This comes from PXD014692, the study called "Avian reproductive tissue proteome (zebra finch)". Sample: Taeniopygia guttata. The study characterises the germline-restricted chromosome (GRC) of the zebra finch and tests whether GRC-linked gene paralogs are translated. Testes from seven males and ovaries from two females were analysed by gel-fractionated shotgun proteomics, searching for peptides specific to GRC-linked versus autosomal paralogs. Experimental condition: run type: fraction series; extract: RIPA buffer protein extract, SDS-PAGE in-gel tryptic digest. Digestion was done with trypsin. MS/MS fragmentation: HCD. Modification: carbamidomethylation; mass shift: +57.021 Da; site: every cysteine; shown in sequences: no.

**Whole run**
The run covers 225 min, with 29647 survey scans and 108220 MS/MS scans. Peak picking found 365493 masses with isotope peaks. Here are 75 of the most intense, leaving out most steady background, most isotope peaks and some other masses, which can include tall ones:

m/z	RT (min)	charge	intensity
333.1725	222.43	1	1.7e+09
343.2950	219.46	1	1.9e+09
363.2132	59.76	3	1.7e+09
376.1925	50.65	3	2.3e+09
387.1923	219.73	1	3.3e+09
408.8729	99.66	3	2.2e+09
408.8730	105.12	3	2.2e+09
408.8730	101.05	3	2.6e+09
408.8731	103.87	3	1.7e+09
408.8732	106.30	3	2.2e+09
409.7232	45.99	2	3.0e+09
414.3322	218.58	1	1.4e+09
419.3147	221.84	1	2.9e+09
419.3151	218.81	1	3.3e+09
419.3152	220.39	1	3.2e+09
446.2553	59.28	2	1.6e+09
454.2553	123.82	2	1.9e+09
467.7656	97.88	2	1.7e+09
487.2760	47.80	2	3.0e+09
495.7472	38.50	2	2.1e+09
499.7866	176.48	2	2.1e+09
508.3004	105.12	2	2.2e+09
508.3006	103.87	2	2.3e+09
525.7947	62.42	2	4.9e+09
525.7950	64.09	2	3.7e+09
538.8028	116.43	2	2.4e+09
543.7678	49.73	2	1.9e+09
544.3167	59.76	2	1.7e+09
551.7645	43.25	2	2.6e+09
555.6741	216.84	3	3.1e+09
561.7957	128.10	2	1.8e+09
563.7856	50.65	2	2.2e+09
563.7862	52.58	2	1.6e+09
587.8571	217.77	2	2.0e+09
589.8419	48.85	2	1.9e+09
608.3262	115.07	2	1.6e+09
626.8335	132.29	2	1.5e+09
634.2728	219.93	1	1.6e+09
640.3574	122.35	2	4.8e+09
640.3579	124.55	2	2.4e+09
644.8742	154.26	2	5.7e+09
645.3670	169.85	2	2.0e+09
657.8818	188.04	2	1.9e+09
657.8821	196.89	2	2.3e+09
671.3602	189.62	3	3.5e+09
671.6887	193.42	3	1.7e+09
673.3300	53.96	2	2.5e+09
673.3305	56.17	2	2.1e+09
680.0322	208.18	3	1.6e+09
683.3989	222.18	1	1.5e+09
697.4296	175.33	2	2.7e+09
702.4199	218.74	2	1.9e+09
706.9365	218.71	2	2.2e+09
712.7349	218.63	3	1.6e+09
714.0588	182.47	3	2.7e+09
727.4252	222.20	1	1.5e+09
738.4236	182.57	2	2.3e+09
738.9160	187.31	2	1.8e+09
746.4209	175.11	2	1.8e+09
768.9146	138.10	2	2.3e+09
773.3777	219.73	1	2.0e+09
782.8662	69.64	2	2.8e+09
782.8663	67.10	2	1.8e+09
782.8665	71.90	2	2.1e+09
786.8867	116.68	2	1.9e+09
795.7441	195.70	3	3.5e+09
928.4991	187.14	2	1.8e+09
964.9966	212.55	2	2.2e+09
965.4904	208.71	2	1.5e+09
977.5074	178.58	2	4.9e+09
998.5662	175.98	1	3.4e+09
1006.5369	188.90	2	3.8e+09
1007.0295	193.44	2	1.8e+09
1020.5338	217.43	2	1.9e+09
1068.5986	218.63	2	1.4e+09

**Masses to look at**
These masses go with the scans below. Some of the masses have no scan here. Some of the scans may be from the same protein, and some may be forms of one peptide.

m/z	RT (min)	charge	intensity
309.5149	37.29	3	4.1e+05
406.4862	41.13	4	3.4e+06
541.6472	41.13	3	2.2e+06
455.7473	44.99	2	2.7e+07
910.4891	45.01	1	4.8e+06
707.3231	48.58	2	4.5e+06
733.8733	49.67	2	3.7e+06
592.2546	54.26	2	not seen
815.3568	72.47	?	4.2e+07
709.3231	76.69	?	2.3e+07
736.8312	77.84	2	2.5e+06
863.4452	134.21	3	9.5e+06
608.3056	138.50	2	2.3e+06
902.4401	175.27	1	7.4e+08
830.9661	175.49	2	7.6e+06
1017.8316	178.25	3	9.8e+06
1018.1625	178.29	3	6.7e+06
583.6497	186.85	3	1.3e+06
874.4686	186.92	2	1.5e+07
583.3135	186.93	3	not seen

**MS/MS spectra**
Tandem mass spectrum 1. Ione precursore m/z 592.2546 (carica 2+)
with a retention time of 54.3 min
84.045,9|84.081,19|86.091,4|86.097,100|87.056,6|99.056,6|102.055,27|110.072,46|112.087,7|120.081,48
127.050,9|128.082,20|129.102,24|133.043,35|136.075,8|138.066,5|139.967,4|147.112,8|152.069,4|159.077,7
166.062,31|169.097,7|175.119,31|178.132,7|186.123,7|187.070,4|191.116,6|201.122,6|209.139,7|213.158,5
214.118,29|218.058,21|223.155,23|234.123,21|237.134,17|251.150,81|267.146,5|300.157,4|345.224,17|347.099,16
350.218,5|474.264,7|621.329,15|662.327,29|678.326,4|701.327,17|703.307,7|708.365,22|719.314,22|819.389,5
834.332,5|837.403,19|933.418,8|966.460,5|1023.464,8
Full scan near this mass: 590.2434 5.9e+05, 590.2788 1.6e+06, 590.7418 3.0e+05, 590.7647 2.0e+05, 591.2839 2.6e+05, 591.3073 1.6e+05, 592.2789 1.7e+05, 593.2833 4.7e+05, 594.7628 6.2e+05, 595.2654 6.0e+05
What each peak is: 175.119 -> y1+, 345.224 -> y3+, 474.264 -> y4+, 621.329 -> y5+, 708.365 -> y6+, 837.403 -> y7+, 966.460 -> y8+, 1023.464 -> y9+, 218.058 -> b2+, 347.099 -> b3+, 819.389 -> y7-H2O+, 133.043 -> a1+, 84.045 -> imm(E-H2O), 86.097 -> imm(L/I), 102.055 -> imm(E), 112.087 -> imm(R-NH3), 120.081 -> imm(F)
Best match: CGEESFEGLR
Reliability: near certain
Competing matches: n/a
Source protein: Elongin-B (A0A674HQG9)

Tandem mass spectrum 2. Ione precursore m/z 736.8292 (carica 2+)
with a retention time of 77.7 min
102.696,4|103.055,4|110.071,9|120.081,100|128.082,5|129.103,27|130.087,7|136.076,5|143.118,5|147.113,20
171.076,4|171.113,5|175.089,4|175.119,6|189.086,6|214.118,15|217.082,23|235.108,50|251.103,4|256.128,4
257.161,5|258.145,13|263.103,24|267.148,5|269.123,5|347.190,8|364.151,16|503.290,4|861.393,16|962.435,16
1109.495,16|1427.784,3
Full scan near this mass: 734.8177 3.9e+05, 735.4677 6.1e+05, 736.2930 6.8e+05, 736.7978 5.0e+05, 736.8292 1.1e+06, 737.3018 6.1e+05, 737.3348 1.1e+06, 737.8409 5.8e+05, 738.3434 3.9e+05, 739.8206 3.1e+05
What each peak is: 147.113 -> y1+, 347.190 -> y3+, 503.290 -> y5+, 861.393 -> y9+, 962.435 -> y10+, 1109.495 -> y11+, 217.082 -> b2+, 364.151 -> b3+, 129.103 -> y1-H2O+, 130.087 -> y1-NH3+, 258.145 -> y2-H2O+, 189.086 -> a2+, 143.118 -> int VA-CO, 171.113 -> int VA, 235.108 -> int DF-CO, 263.103 -> int DF, 120.081 -> imm(F)
Best match: TDFFTGGEDGVAEK
Reliability: near certain
Competing matches: n/a
Source protein: Nuclear migration protein nudC (NUDC, H0YRU5)

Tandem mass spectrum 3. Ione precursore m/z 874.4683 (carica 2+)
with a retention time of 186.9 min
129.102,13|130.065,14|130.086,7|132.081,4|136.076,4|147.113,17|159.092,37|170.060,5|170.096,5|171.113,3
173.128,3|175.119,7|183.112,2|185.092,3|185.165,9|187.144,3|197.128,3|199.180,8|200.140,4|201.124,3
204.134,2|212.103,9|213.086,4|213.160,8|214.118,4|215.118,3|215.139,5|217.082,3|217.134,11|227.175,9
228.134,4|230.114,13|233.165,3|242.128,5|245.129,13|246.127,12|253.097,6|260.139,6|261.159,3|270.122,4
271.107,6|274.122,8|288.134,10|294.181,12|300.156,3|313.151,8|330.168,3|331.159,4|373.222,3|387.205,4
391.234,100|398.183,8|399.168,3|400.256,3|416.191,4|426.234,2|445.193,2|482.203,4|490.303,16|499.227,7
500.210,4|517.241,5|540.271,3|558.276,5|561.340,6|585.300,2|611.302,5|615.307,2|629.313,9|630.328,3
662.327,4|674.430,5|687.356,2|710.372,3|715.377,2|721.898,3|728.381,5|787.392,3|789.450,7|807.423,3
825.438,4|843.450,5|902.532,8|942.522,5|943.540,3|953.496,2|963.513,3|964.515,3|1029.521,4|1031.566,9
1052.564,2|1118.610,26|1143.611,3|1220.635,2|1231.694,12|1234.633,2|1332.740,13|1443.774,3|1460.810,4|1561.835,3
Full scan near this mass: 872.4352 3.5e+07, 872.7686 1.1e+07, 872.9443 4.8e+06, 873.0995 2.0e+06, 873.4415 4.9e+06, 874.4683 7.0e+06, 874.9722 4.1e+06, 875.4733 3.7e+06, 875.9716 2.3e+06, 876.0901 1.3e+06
What each peak is: 147.113 -> y1+, 294.181 -> y2+, 391.234 -> y3+, 490.303 -> y4+, 561.340 -> y5+, 674.430 -> y6+, 789.450 -> y7+, 902.532 -> y8+, 1118.610 -> y10+, 1231.694 -> y11+, 1332.740 -> y12+, 1460.810 -> y13+, 1561.835 -> y14+, 288.134 -> b2+, 416.191 -> b3+, 517.241 -> b4+, 630.328 -> b5+, 129.102 -> y1-H2O+, 130.086 -> y1-NH3+, 373.222 -> y3-H2O+, 1443.774 -> y13-NH3+, 721.898 -> y13-H2O++, 270.122 -> b2-H2O+, 398.183 -> b3-H2O+, 399.168 -> b3-NH3+, 499.227 -> b4-H2O+, 500.210 -> b4-NH3+, 260.139 -> a2+, 171.113 -> int AV, 173.128 -> int LS-CO, 183.112 -> int LS-H2O, 187.144 -> int TL-CO, 197.128 -> int VP, 201.124 -> int LS, 212.103 -> int TQ-H2O, 215.139 -> int TL, 217.082 -> int SE, 217.134 -> int PF-CO, 230.114 -> int TQ, 245.129 -> int PF, 300.156 -> int DLA, 313.151 -> int TQT-H2O, 330.168 -> int LSE, 331.159 -> int TQT, 445.193 -> int SELD, 159.092 -> imm(W)
Best match: WTQTLSELDLAVPFK
Reliability: near certain
Competing matches: n/a
Source protein: Nuclear migration protein nudC (NUDC, H0YRU5)

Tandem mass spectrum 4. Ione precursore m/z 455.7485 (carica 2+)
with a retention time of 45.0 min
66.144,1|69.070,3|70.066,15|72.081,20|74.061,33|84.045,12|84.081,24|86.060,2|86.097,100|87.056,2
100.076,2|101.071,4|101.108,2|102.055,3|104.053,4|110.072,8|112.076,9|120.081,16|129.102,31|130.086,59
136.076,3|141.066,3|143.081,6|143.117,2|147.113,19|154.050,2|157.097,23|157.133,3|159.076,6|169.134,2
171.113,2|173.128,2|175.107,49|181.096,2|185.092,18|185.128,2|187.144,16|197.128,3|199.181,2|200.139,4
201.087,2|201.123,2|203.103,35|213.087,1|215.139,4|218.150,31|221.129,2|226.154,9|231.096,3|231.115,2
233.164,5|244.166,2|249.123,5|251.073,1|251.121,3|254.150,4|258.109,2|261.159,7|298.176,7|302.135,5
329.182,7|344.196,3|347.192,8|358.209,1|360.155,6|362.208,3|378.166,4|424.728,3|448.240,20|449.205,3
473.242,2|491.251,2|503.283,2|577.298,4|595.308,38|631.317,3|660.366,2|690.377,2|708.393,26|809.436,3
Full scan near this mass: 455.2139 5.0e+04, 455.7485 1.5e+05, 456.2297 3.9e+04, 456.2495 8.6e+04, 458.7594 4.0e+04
What each peak is: 147.113 -> y1+, 218.150 -> y2+, 347.192 -> y3+, 448.240 -> y4+, 595.308 -> y5+, 708.393 -> y6+, 809.436 -> y7+, 203.103 -> b2+, 129.102 -> y1-H2O+, 130.086 -> y1-NH3+, 200.139 -> y2-H2O+, 201.123 -> y2-NH3+, 329.182 -> y3-H2O+, 577.298 -> y5-H2O+, 690.377 -> y6-H2O+, 185.092 -> b2-H2O+, 298.176 -> b3-H2O+, 74.061 -> a1+, 175.107 -> a2+, 187.144 -> int TI-CO, 197.128 -> int TI-H2O, 201.087 -> int EA, 213.087 -> int TE-H2O, 215.139 -> int TI, 221.129 -> int FT-CO, 231.096 -> int TE, 233.164 -> int IF-CO, 249.123 -> int FT, 261.159 -> int IF, 302.135 -> int TEA, 344.196 -> int TIF-H2O, 360.155 -> int FTE-H2O, 362.208 -> int TIF, 378.166 -> int FTE, 449.205 -> int FTEA, 491.251 -> int IFTE, 84.045 -> imm(E-H2O), 84.081 -> imm(K-NH3), 86.097 -> imm(L/I), 101.108 -> imm(K), 102.055 -> imm(E), 120.081 -> imm(F)
Best match: TTIFTEAK
Reliability: near certain
Competing matches: n/a
Source protein: Elongin-B (A0A674HQG9)

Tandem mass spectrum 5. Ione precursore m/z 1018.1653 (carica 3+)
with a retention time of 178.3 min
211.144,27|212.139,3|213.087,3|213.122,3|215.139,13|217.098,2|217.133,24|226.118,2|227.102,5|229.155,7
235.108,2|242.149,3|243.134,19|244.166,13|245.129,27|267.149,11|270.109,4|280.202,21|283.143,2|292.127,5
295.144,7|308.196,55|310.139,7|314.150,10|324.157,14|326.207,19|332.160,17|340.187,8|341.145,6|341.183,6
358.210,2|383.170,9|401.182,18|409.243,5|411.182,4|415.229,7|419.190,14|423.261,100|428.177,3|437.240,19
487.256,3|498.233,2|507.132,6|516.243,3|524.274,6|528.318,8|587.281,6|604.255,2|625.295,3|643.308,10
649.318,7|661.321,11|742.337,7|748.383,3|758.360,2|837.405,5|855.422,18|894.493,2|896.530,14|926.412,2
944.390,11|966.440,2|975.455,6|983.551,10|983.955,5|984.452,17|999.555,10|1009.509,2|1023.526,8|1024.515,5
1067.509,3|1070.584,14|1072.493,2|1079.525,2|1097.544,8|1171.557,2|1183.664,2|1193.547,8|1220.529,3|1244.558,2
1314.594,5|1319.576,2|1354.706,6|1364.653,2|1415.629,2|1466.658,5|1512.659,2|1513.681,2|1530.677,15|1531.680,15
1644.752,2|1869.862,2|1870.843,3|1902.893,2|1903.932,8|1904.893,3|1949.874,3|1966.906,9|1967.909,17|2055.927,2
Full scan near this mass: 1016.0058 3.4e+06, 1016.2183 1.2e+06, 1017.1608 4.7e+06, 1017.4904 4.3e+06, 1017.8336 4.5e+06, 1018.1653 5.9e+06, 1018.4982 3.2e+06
What each peak is: 229.155 -> y2+, 326.207 -> y3+, 423.261 -> y4+, 243.134 -> b2+, 340.187 -> b3+, 487.256 -> b4+, 661.321 -> b6+, 758.360 -> b7+, 855.422 -> b8+, 984.452 -> b9+, 1097.544 -> b10+, 211.144 -> y2-H2O+, 308.196 -> y3-H2O+, 1024.515 -> y20-H2O++, 643.308 -> b6-H2O+, 837.405 -> b8-H2O+, 966.440 -> b9-H2O+, 1079.525 -> b10-H2O+, 215.139 -> a2+, 310.139 -> int DPP, 314.150 -> int PFS-H2O, 324.157 -> int PPE, 332.160 -> int PFS, 341.145 -> int PQD, 419.190 -> int PFSS, 428.177 -> int PQDS, 437.240 -> int PPEL, 516.243 -> int PFSSP, 649.318 -> int PPELPD
Best match: IEPFSSPPELPDVM[+15.9949]KPQDSTGAATDPPLP at M+3
Reliability: likely
Competing matches: n/a
Source protein: Elongin-B (A0A674HQG9), if the peptide is right

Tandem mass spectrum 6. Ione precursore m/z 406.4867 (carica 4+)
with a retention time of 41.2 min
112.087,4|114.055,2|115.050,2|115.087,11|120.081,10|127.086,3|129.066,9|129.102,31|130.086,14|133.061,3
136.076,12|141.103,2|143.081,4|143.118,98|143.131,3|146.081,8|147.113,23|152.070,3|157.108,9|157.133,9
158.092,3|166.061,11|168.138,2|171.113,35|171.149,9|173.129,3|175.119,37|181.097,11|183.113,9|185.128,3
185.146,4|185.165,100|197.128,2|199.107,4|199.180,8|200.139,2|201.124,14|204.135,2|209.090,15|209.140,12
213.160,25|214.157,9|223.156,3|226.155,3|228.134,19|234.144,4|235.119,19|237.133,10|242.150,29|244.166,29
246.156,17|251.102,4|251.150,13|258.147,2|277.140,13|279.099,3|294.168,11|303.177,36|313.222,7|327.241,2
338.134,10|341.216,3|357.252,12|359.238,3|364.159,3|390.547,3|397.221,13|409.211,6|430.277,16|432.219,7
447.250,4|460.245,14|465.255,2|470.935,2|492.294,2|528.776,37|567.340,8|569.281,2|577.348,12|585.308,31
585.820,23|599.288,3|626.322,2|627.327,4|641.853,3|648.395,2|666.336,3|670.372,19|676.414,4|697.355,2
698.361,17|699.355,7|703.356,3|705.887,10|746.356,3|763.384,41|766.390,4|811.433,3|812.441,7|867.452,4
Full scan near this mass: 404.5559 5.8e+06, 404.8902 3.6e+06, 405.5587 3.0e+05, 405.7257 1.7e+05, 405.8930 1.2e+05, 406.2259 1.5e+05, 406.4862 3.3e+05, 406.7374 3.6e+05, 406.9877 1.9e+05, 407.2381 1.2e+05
What each peak is: 175.119 -> y1+, 303.177 -> y2+, 432.219 -> y3+, 569.281 -> y4+, 666.336 -> y5+, 763.384 -> y6+, 460.245 -> y7++, 528.776 -> y8++, 390.547 -> y9+++, 641.853 -> y10++, 670.372 -> y11++, 447.250 -> y11+++, 705.887 -> y12++, 470.935 -> y12+++, 213.160 -> b2+, 341.216 -> b4+, 157.108 -> y1-H2O+, 158.092 -> y1-NH3+, 746.356 -> y6-NH3+, 185.165 -> a2+, 313.222 -> a4+, 228.134 -> int VAG, 242.150 -> int AGI, 364.159 -> int PHE, 112.087 -> imm(R-NH3)
Best match: IVAGILHRPPHEQR
Reliability: near certain
Competing matches: n/a
Source protein: Elongin-B (A0A674HQG9)

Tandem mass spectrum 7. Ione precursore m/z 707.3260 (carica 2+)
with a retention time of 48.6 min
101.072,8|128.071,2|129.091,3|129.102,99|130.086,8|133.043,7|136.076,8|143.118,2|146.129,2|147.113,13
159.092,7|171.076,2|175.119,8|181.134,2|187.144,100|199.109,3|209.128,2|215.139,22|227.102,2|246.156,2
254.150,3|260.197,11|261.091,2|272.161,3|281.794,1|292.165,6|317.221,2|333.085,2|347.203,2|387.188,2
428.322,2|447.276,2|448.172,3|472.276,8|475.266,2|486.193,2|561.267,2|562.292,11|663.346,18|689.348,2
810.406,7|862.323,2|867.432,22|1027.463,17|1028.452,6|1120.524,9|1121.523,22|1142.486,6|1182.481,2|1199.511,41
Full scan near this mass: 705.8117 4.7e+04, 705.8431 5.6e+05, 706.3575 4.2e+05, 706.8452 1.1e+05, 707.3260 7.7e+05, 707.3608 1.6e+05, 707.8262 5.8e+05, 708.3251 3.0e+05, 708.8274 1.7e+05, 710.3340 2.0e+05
What each peak is: 175.119 -> y1+, 246.156 -> y2+, 347.203 -> y3+, 475.266 -> y4+, 562.292 -> y5+, 663.346 -> y6+, 810.406 -> y7+, 867.432 -> y8+, 1027.463 -> y9+, 1142.486 -> y10+, 1199.511 -> y11+, 215.139 -> b2+, 272.161 -> b3+, 387.188 -> b4+, 1182.481 -> y11-NH3+, 254.150 -> b3-H2O+, 187.144 -> a2+, 333.085 -> int GDC, 101.072 -> imm(Q), 133.043 -> imm(C(cam))
Best match: TLGDCGFTSQTAR
Reliability: near certain
Competing matches: n/a
Source protein: Elongin-B (A0A674HQG9)

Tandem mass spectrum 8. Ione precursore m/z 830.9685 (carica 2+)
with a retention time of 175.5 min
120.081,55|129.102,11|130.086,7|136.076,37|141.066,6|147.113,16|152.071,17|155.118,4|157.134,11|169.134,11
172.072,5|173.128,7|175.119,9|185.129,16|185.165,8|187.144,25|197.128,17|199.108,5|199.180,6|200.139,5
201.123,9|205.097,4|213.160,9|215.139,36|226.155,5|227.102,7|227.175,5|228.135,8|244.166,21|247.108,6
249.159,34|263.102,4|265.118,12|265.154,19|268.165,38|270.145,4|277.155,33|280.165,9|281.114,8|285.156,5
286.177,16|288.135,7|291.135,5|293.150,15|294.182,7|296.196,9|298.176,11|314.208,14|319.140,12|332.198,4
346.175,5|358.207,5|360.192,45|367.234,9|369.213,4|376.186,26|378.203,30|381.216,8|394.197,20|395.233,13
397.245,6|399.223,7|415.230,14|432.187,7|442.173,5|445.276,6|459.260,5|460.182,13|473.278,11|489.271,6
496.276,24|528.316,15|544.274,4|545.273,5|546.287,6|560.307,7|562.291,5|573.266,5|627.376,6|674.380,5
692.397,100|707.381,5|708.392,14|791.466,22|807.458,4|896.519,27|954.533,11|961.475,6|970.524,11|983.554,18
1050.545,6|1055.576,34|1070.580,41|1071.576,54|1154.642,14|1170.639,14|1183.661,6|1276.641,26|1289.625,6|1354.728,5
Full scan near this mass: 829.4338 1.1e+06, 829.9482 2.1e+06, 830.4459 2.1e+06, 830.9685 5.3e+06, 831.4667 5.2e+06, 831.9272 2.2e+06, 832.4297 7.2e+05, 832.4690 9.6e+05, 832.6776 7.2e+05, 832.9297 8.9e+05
What each peak is: no ion series assigned
Best match: none found

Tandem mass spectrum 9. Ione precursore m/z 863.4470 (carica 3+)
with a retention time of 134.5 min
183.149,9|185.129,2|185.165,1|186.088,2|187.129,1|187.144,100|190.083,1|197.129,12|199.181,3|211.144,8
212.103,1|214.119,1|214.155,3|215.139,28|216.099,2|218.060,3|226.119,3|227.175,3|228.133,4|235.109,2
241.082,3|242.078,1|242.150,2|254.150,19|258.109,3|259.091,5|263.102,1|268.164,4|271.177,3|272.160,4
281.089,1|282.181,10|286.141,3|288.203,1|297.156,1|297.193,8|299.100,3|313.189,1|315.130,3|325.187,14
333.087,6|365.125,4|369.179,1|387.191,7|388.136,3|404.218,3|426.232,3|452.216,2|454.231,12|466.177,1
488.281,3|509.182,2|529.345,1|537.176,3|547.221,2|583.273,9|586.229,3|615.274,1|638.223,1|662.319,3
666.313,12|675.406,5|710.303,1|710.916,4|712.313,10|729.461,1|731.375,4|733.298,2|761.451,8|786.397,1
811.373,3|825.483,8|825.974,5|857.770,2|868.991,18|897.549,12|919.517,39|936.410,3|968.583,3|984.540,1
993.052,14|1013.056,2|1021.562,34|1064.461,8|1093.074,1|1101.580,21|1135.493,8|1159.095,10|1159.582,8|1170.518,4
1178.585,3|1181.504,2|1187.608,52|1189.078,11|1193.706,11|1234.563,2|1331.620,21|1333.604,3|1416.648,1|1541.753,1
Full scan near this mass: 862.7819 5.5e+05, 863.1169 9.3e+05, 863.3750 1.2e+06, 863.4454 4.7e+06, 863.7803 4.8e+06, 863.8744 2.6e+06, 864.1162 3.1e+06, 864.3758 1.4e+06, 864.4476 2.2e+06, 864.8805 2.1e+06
Against scan 7, the neutral mass is about 1174.68 Da heavier. Shared peaks include that scan's b2+, b3+ and b4+.
What each peak is: 288.203 -> y2+, 529.345 -> y5+, 729.461 -> y7+, 897.549 -> y9+, 968.583 -> y10+, 1193.706 -> y12+, 675.406 -> y13++, 710.916 -> y14++, 761.451 -> y15++, 825.483 -> y16++, 868.991 -> y17++, 919.517 -> y18++, 993.052 -> y19++, 1021.562 -> y20++, 1101.580 -> y21++, 1159.095 -> y22++, 1187.608 -> y23++, 215.139 -> b2+, 272.160 -> b3+, 387.191 -> b4+, 547.221 -> b5+, 271.177 -> y2-NH3+, 984.540 -> y19-NH3++, 1013.056 -> y20-NH3++, 1093.074 -> y21-NH3++, 1178.585 -> y23-H2O++, 197.129 -> b2-H2O+, 254.150 -> b3-H2O+, 369.179 -> b4-H2O+, 586.229 -> b6-H2O+, 733.298 -> b7-H2O+, 187.144 -> a2+, 857.770 -> p-NH3+++, 216.099 -> int SQ, 218.060 -> int CG, 226.119 -> int PQ, 242.150 -> int GLA, 286.141 -> int LGD, 297.156 -> int PQA, 333.087 -> int GDC, 365.125 -> int CGF, 426.232 -> int PATVG, 466.177 -> int CGFT
Best match: TLGDCGFTSQTARPQAPATVGLALR
Reliability: near certain
Competing matches: n/a
Source protein: Elongin-B (A0A674HQG9)
Probable second peptide in the scan: ALPLPVAGACQCLAER, 2+, precursor 863.44. Ions: 185.129 -> b2+, 282.181 -> b3+, 488.281 -> y4+, 936.410 -> y7+, 1064.461 -> y9+, 1135.493 -> y10+, 1234.563 -> y11+, 1331.620 -> y12+, 1541.753 -> y14+

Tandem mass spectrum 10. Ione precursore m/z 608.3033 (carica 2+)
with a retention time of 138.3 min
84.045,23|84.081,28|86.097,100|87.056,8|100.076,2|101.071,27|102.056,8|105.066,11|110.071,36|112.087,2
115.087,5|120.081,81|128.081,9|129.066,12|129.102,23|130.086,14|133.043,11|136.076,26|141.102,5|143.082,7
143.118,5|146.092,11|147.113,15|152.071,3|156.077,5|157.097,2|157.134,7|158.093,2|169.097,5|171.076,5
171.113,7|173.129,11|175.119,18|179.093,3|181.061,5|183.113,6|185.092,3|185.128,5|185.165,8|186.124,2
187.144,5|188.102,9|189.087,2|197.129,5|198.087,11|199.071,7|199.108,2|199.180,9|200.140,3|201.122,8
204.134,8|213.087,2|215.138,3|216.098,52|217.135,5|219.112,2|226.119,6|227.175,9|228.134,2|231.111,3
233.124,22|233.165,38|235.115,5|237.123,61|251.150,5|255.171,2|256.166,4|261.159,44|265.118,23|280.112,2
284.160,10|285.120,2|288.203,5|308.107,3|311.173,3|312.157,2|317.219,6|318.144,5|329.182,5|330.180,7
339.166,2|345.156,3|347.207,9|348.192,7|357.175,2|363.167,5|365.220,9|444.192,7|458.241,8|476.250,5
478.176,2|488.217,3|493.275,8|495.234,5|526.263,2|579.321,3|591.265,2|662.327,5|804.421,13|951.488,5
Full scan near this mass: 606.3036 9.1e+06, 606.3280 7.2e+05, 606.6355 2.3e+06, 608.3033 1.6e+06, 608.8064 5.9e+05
What each peak is: 147.113 -> y1+, 204.134 -> y2+, 317.219 -> y3+, 804.421 -> y7+, 951.488 -> y8+, 476.250 -> y8++, 265.118 -> b2+, 129.102 -> y1-H2O+, 130.086 -> y1-NH3+, 186.124 -> y2-H2O+, 237.123 -> a2+, 488.217 -> int PQFD, 84.045 -> imm(Q-NH3), 84.081 -> imm(K-NH3), 86.097 -> imm(L/I), 101.071 -> imm(Q), 120.081 -> imm(F), 136.076 -> imm(Y)
Best match: TYFPQFDLGK
Reliability: likely
Competing matches: n/a

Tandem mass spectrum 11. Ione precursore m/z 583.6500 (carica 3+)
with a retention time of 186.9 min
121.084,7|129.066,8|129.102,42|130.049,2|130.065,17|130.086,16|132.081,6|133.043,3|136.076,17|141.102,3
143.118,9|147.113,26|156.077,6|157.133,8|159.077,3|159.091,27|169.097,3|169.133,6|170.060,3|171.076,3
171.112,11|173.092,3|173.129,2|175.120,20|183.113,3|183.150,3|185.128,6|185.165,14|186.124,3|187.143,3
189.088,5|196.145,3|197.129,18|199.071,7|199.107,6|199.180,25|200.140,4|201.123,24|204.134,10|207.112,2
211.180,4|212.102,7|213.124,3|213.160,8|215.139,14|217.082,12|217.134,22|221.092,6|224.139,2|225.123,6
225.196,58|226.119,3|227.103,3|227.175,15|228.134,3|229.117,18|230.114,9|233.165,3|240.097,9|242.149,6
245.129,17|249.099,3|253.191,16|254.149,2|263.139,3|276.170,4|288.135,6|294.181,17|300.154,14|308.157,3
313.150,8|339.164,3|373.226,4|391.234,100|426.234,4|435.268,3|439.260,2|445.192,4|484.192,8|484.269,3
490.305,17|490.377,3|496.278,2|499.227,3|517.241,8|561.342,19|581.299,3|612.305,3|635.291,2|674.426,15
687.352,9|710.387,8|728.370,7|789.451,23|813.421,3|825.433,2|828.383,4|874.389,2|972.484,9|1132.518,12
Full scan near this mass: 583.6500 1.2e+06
What each peak is: 147.113 -> y1+, 294.181 -> y2+, 391.234 -> y3+, 490.305 -> y4+, 561.342 -> y5+, 674.426 -> y6+, 789.451 -> y7+, 288.135 -> b2+, 517.241 -> b4+, 129.102 -> y1-H2O+, 130.086 -> y1-NH3+, 276.170 -> y2-H2O+, 373.226 -> y3-H2O+, 499.227 -> b4-H2O+, 828.383 -> b7-H2O+, 300.154 -> int DLA, 445.192 -> int SELD, 159.091 -> imm(W)
Best match: WTQTLSELDLAVPFK at M+1
Reliability: near certain
Competing matches: n/a
Source protein: Nuclear migration protein nudC (NUDC, H0YRU5)

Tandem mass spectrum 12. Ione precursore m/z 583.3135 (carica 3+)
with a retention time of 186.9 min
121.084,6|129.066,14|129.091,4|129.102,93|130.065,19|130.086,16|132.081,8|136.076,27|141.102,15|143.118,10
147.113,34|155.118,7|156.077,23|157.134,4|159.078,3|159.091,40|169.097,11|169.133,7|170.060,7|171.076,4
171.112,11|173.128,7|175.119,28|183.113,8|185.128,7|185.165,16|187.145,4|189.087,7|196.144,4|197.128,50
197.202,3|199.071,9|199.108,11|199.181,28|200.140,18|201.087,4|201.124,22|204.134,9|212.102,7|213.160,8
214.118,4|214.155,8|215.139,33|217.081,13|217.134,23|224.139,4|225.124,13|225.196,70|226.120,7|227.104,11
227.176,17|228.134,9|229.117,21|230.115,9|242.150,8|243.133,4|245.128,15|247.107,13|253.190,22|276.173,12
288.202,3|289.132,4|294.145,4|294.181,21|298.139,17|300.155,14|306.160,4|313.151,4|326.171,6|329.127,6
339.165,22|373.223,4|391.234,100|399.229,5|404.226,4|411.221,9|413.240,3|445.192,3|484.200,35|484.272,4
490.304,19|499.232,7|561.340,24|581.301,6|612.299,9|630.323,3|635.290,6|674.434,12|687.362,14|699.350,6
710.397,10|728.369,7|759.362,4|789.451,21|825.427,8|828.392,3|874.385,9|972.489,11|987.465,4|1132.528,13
Same neutral mass as scan 3, at another charge and at about the same time. Recurring here: that scan's b5+, y1+, y2+, y3+, y4+, y5+ and y7+.
What each peak is: 147.113 -> y1+, 294.181 -> y2+, 391.234 -> y3+, 490.304 -> y4+, 561.340 -> y5+, 789.451 -> y7+, 630.323 -> b5+, 129.102 -> y1-H2O+, 130.086 -> y1-NH3+, 276.173 -> y2-H2O+, 373.223 -> y3-H2O+, 499.232 -> b4-H2O+, 699.350 -> b6-H2O+, 828.392 -> b7-H2O+, 300.155 -> int DLA, 413.240 -> int LDLA, 445.192 -> int SELD, 159.091 -> imm(W)
Best match: WTQTLSELDLAVPFK
Reliability: near certain
Competing matches: n/a
Source protein: Nuclear migration protein nudC (NUDC, H0YRU5)

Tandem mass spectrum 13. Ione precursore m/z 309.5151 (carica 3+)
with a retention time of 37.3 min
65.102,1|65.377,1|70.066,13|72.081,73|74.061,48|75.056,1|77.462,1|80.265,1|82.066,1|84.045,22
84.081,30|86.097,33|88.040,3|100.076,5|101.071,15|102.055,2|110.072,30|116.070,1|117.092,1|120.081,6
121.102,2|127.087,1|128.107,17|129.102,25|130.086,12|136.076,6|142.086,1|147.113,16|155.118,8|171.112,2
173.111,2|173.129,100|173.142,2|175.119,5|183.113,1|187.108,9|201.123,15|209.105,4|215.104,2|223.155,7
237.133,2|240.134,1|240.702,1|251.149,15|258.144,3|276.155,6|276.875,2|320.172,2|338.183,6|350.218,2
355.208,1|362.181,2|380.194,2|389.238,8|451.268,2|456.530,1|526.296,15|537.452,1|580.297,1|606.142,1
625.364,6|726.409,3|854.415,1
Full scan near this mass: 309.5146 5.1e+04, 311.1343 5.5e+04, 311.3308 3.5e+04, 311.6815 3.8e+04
What each peak is: 147.113 -> y1+, 74.061 -> y1++, 276.155 -> y2+, 389.238 -> y3+, 526.296 -> y4+, 625.364 -> y5+, 726.409 -> y6+, 201.123 -> b2+, 129.102 -> y1-H2O+, 130.086 -> y1-NH3+, 258.144 -> y2-H2O+, 183.113 -> b2-H2O+, 173.129 -> a2+, 223.155 -> int HL-CO, 237.133 -> int VH, 251.149 -> int HL, 320.172 -> int TVH-H2O, 338.183 -> int TVH, 350.218 -> int VHL, 362.181 -> int HLE-H2O, 380.194 -> int HLE, 451.268 -> int TVHL, 72.081 -> imm(V), 84.045 -> imm(E-H2O), 84.081 -> imm(K-NH3), 86.097 -> imm(L/I), 102.055 -> imm(E), 110.072 -> imm(H)
Best match: TVTVHLEK
Reliability: near certain
Competing matches: n/a
Source protein: Nuclear migration protein nudC (NUDC, H0YRU5)

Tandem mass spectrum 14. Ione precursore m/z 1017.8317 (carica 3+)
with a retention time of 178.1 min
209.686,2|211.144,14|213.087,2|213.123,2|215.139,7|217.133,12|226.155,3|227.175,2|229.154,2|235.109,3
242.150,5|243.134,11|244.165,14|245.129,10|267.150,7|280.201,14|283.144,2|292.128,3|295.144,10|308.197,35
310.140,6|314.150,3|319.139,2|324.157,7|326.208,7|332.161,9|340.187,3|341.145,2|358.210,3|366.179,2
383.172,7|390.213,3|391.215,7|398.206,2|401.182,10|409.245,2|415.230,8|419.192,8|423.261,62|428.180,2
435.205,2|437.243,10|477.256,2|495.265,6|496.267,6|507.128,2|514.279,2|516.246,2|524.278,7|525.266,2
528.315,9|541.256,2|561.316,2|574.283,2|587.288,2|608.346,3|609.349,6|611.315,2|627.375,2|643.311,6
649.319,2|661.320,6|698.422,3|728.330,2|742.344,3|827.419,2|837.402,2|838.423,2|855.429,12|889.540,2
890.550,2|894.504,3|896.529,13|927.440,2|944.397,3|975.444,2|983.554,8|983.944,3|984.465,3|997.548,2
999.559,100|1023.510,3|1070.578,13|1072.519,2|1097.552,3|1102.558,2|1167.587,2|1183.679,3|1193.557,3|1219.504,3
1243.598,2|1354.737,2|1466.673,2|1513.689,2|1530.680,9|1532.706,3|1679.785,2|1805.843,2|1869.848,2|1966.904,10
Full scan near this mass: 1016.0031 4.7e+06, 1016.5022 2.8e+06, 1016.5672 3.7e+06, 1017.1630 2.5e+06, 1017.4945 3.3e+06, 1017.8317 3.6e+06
What each peak is: 229.154 -> y2+, 326.208 -> y3+, 423.261 -> y4+, 838.423 -> y9+, 243.134 -> b2+, 340.187 -> b3+, 574.283 -> b5+, 661.320 -> b6+, 855.429 -> b8+, 984.465 -> b9+, 1097.552 -> b10+, 211.144 -> y2-H2O+, 308.197 -> y3-H2O+, 643.311 -> b6-H2O+, 215.139 -> a2+, 310.140 -> int DPP, 314.150 -> int PFS-H2O, 324.157 -> int PPE, 332.161 -> int PFS, 341.145 -> int PQD, 419.192 -> int PFSS, 428.180 -> int PQDS, 437.243 -> int PPEL, 516.246 -> int PFSSP, 587.288 -> int PDVM[+15.9949]K, 649.319 -> int PPELPD
Best match: IEPFSSPPELPDVM[+15.9949]KPQDSTGAATDPPLP at M+2
Reliability: likely
Competing matches: n/a
Source protein: Elongin-B (A0A674HQG9), if the peptide is right

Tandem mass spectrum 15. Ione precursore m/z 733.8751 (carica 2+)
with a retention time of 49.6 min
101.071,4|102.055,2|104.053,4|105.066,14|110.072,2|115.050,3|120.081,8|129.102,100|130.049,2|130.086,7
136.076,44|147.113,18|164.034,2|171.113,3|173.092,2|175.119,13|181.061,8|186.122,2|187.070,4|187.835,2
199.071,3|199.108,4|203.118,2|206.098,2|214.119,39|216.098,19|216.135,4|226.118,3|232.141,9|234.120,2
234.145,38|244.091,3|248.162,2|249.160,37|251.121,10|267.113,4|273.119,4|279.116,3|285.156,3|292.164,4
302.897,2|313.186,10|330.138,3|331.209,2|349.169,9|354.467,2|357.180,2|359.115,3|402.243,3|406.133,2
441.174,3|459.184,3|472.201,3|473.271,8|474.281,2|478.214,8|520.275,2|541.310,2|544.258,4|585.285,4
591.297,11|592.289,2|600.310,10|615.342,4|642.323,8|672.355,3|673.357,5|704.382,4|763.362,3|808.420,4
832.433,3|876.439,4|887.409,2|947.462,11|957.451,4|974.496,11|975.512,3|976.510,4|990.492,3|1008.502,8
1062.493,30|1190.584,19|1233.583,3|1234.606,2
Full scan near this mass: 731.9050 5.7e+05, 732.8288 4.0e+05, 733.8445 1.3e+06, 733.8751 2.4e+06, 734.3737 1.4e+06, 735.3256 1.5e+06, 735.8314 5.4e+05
What each peak is: 147.113 -> y1+, 234.145 -> y2+, 349.169 -> y3+, 478.214 -> y4+, 591.297 -> y5+, 704.382 -> y6+, 832.433 -> y7+, 947.462 -> y8+, 1062.493 -> y9+, 1190.584 -> y10+, 520.275 -> b4+, 763.362 -> b6+, 876.439 -> b7+, 1233.583 -> b10+, 129.102 -> y1-H2O+, 130.086 -> y1-NH3+, 216.135 -> y2-H2O+, 249.160 -> a2+, 472.201 -> int DDQL, 101.071 -> imm(Q), 102.055 -> imm(E), 136.076 -> imm(Y)
Best match: LYKDDQLLEDSK
Reliability: near certain
Competing matches: n/a
Source protein: Elongin-B (A0A674HQG9)

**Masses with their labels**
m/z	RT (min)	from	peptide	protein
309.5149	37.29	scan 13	TVTVHLEK	NUDC
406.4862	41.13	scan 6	IVAGILHRPPHEQR	Elongin-B (A0A674HQG9)
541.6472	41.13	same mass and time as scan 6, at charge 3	IVAGILHRPPHEQR	Elongin-B (A0A674HQG9)
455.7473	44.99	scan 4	TTIFTEAK	Elongin-B (A0A674HQG9)
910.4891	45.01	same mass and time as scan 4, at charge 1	TTIFTEAK	Elongin-B (A0A674HQG9)
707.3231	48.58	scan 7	TLGDCGFTSQTAR	Elongin-B (A0A674HQG9)
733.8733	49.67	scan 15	LYKDDQLLEDSK	Elongin-B (A0A674HQG9)
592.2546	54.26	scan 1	CGEESFEGLR	Elongin-B (A0A674HQG9)
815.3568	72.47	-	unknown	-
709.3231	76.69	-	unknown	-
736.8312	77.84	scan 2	TDFFTGGEDGVAEK	NUDC
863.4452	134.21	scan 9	TLGDCGFTSQTARPQAPATVGLALR	Elongin-B (A0A674HQG9)
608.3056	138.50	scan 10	TYFPQFDLGK (uncertain)	-
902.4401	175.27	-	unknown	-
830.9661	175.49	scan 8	unknown	-
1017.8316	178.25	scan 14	IEPFSSPPELPDVM[+15.9949]KPQDSTGAATDPPLP at M+2 (uncertain)	Elongin-B (A0A674HQG9), if the peptide is right
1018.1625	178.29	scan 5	IEPFSSPPELPDVM[+15.9949]KPQDSTGAATDPPLP at M+3 (uncertain)	Elongin-B (A0A674HQG9), if the peptide is right
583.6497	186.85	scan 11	WTQTLSELDLAVPFK at M+1	NUDC
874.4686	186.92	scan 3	WTQTLSELDLAVPFK	NUDC
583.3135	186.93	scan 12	WTQTLSELDLAVPFK	NUDC

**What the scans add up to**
- Scans 1, 4, 6, 7, 9 and 15: 6 peptides of Elongin-B (A0A674HQG9). These scans cover residues 7-14 and 25-85 of its 114 residues. Scans 5 and 14 may belong here too.
- Scans 2, 3, 11, 12 and 13: 3 peptides of Nuclear migration protein nudC (NUDC, H0YRU5). These scans cover residues 45-58, 181-195 and 247-254 of its 338 residues.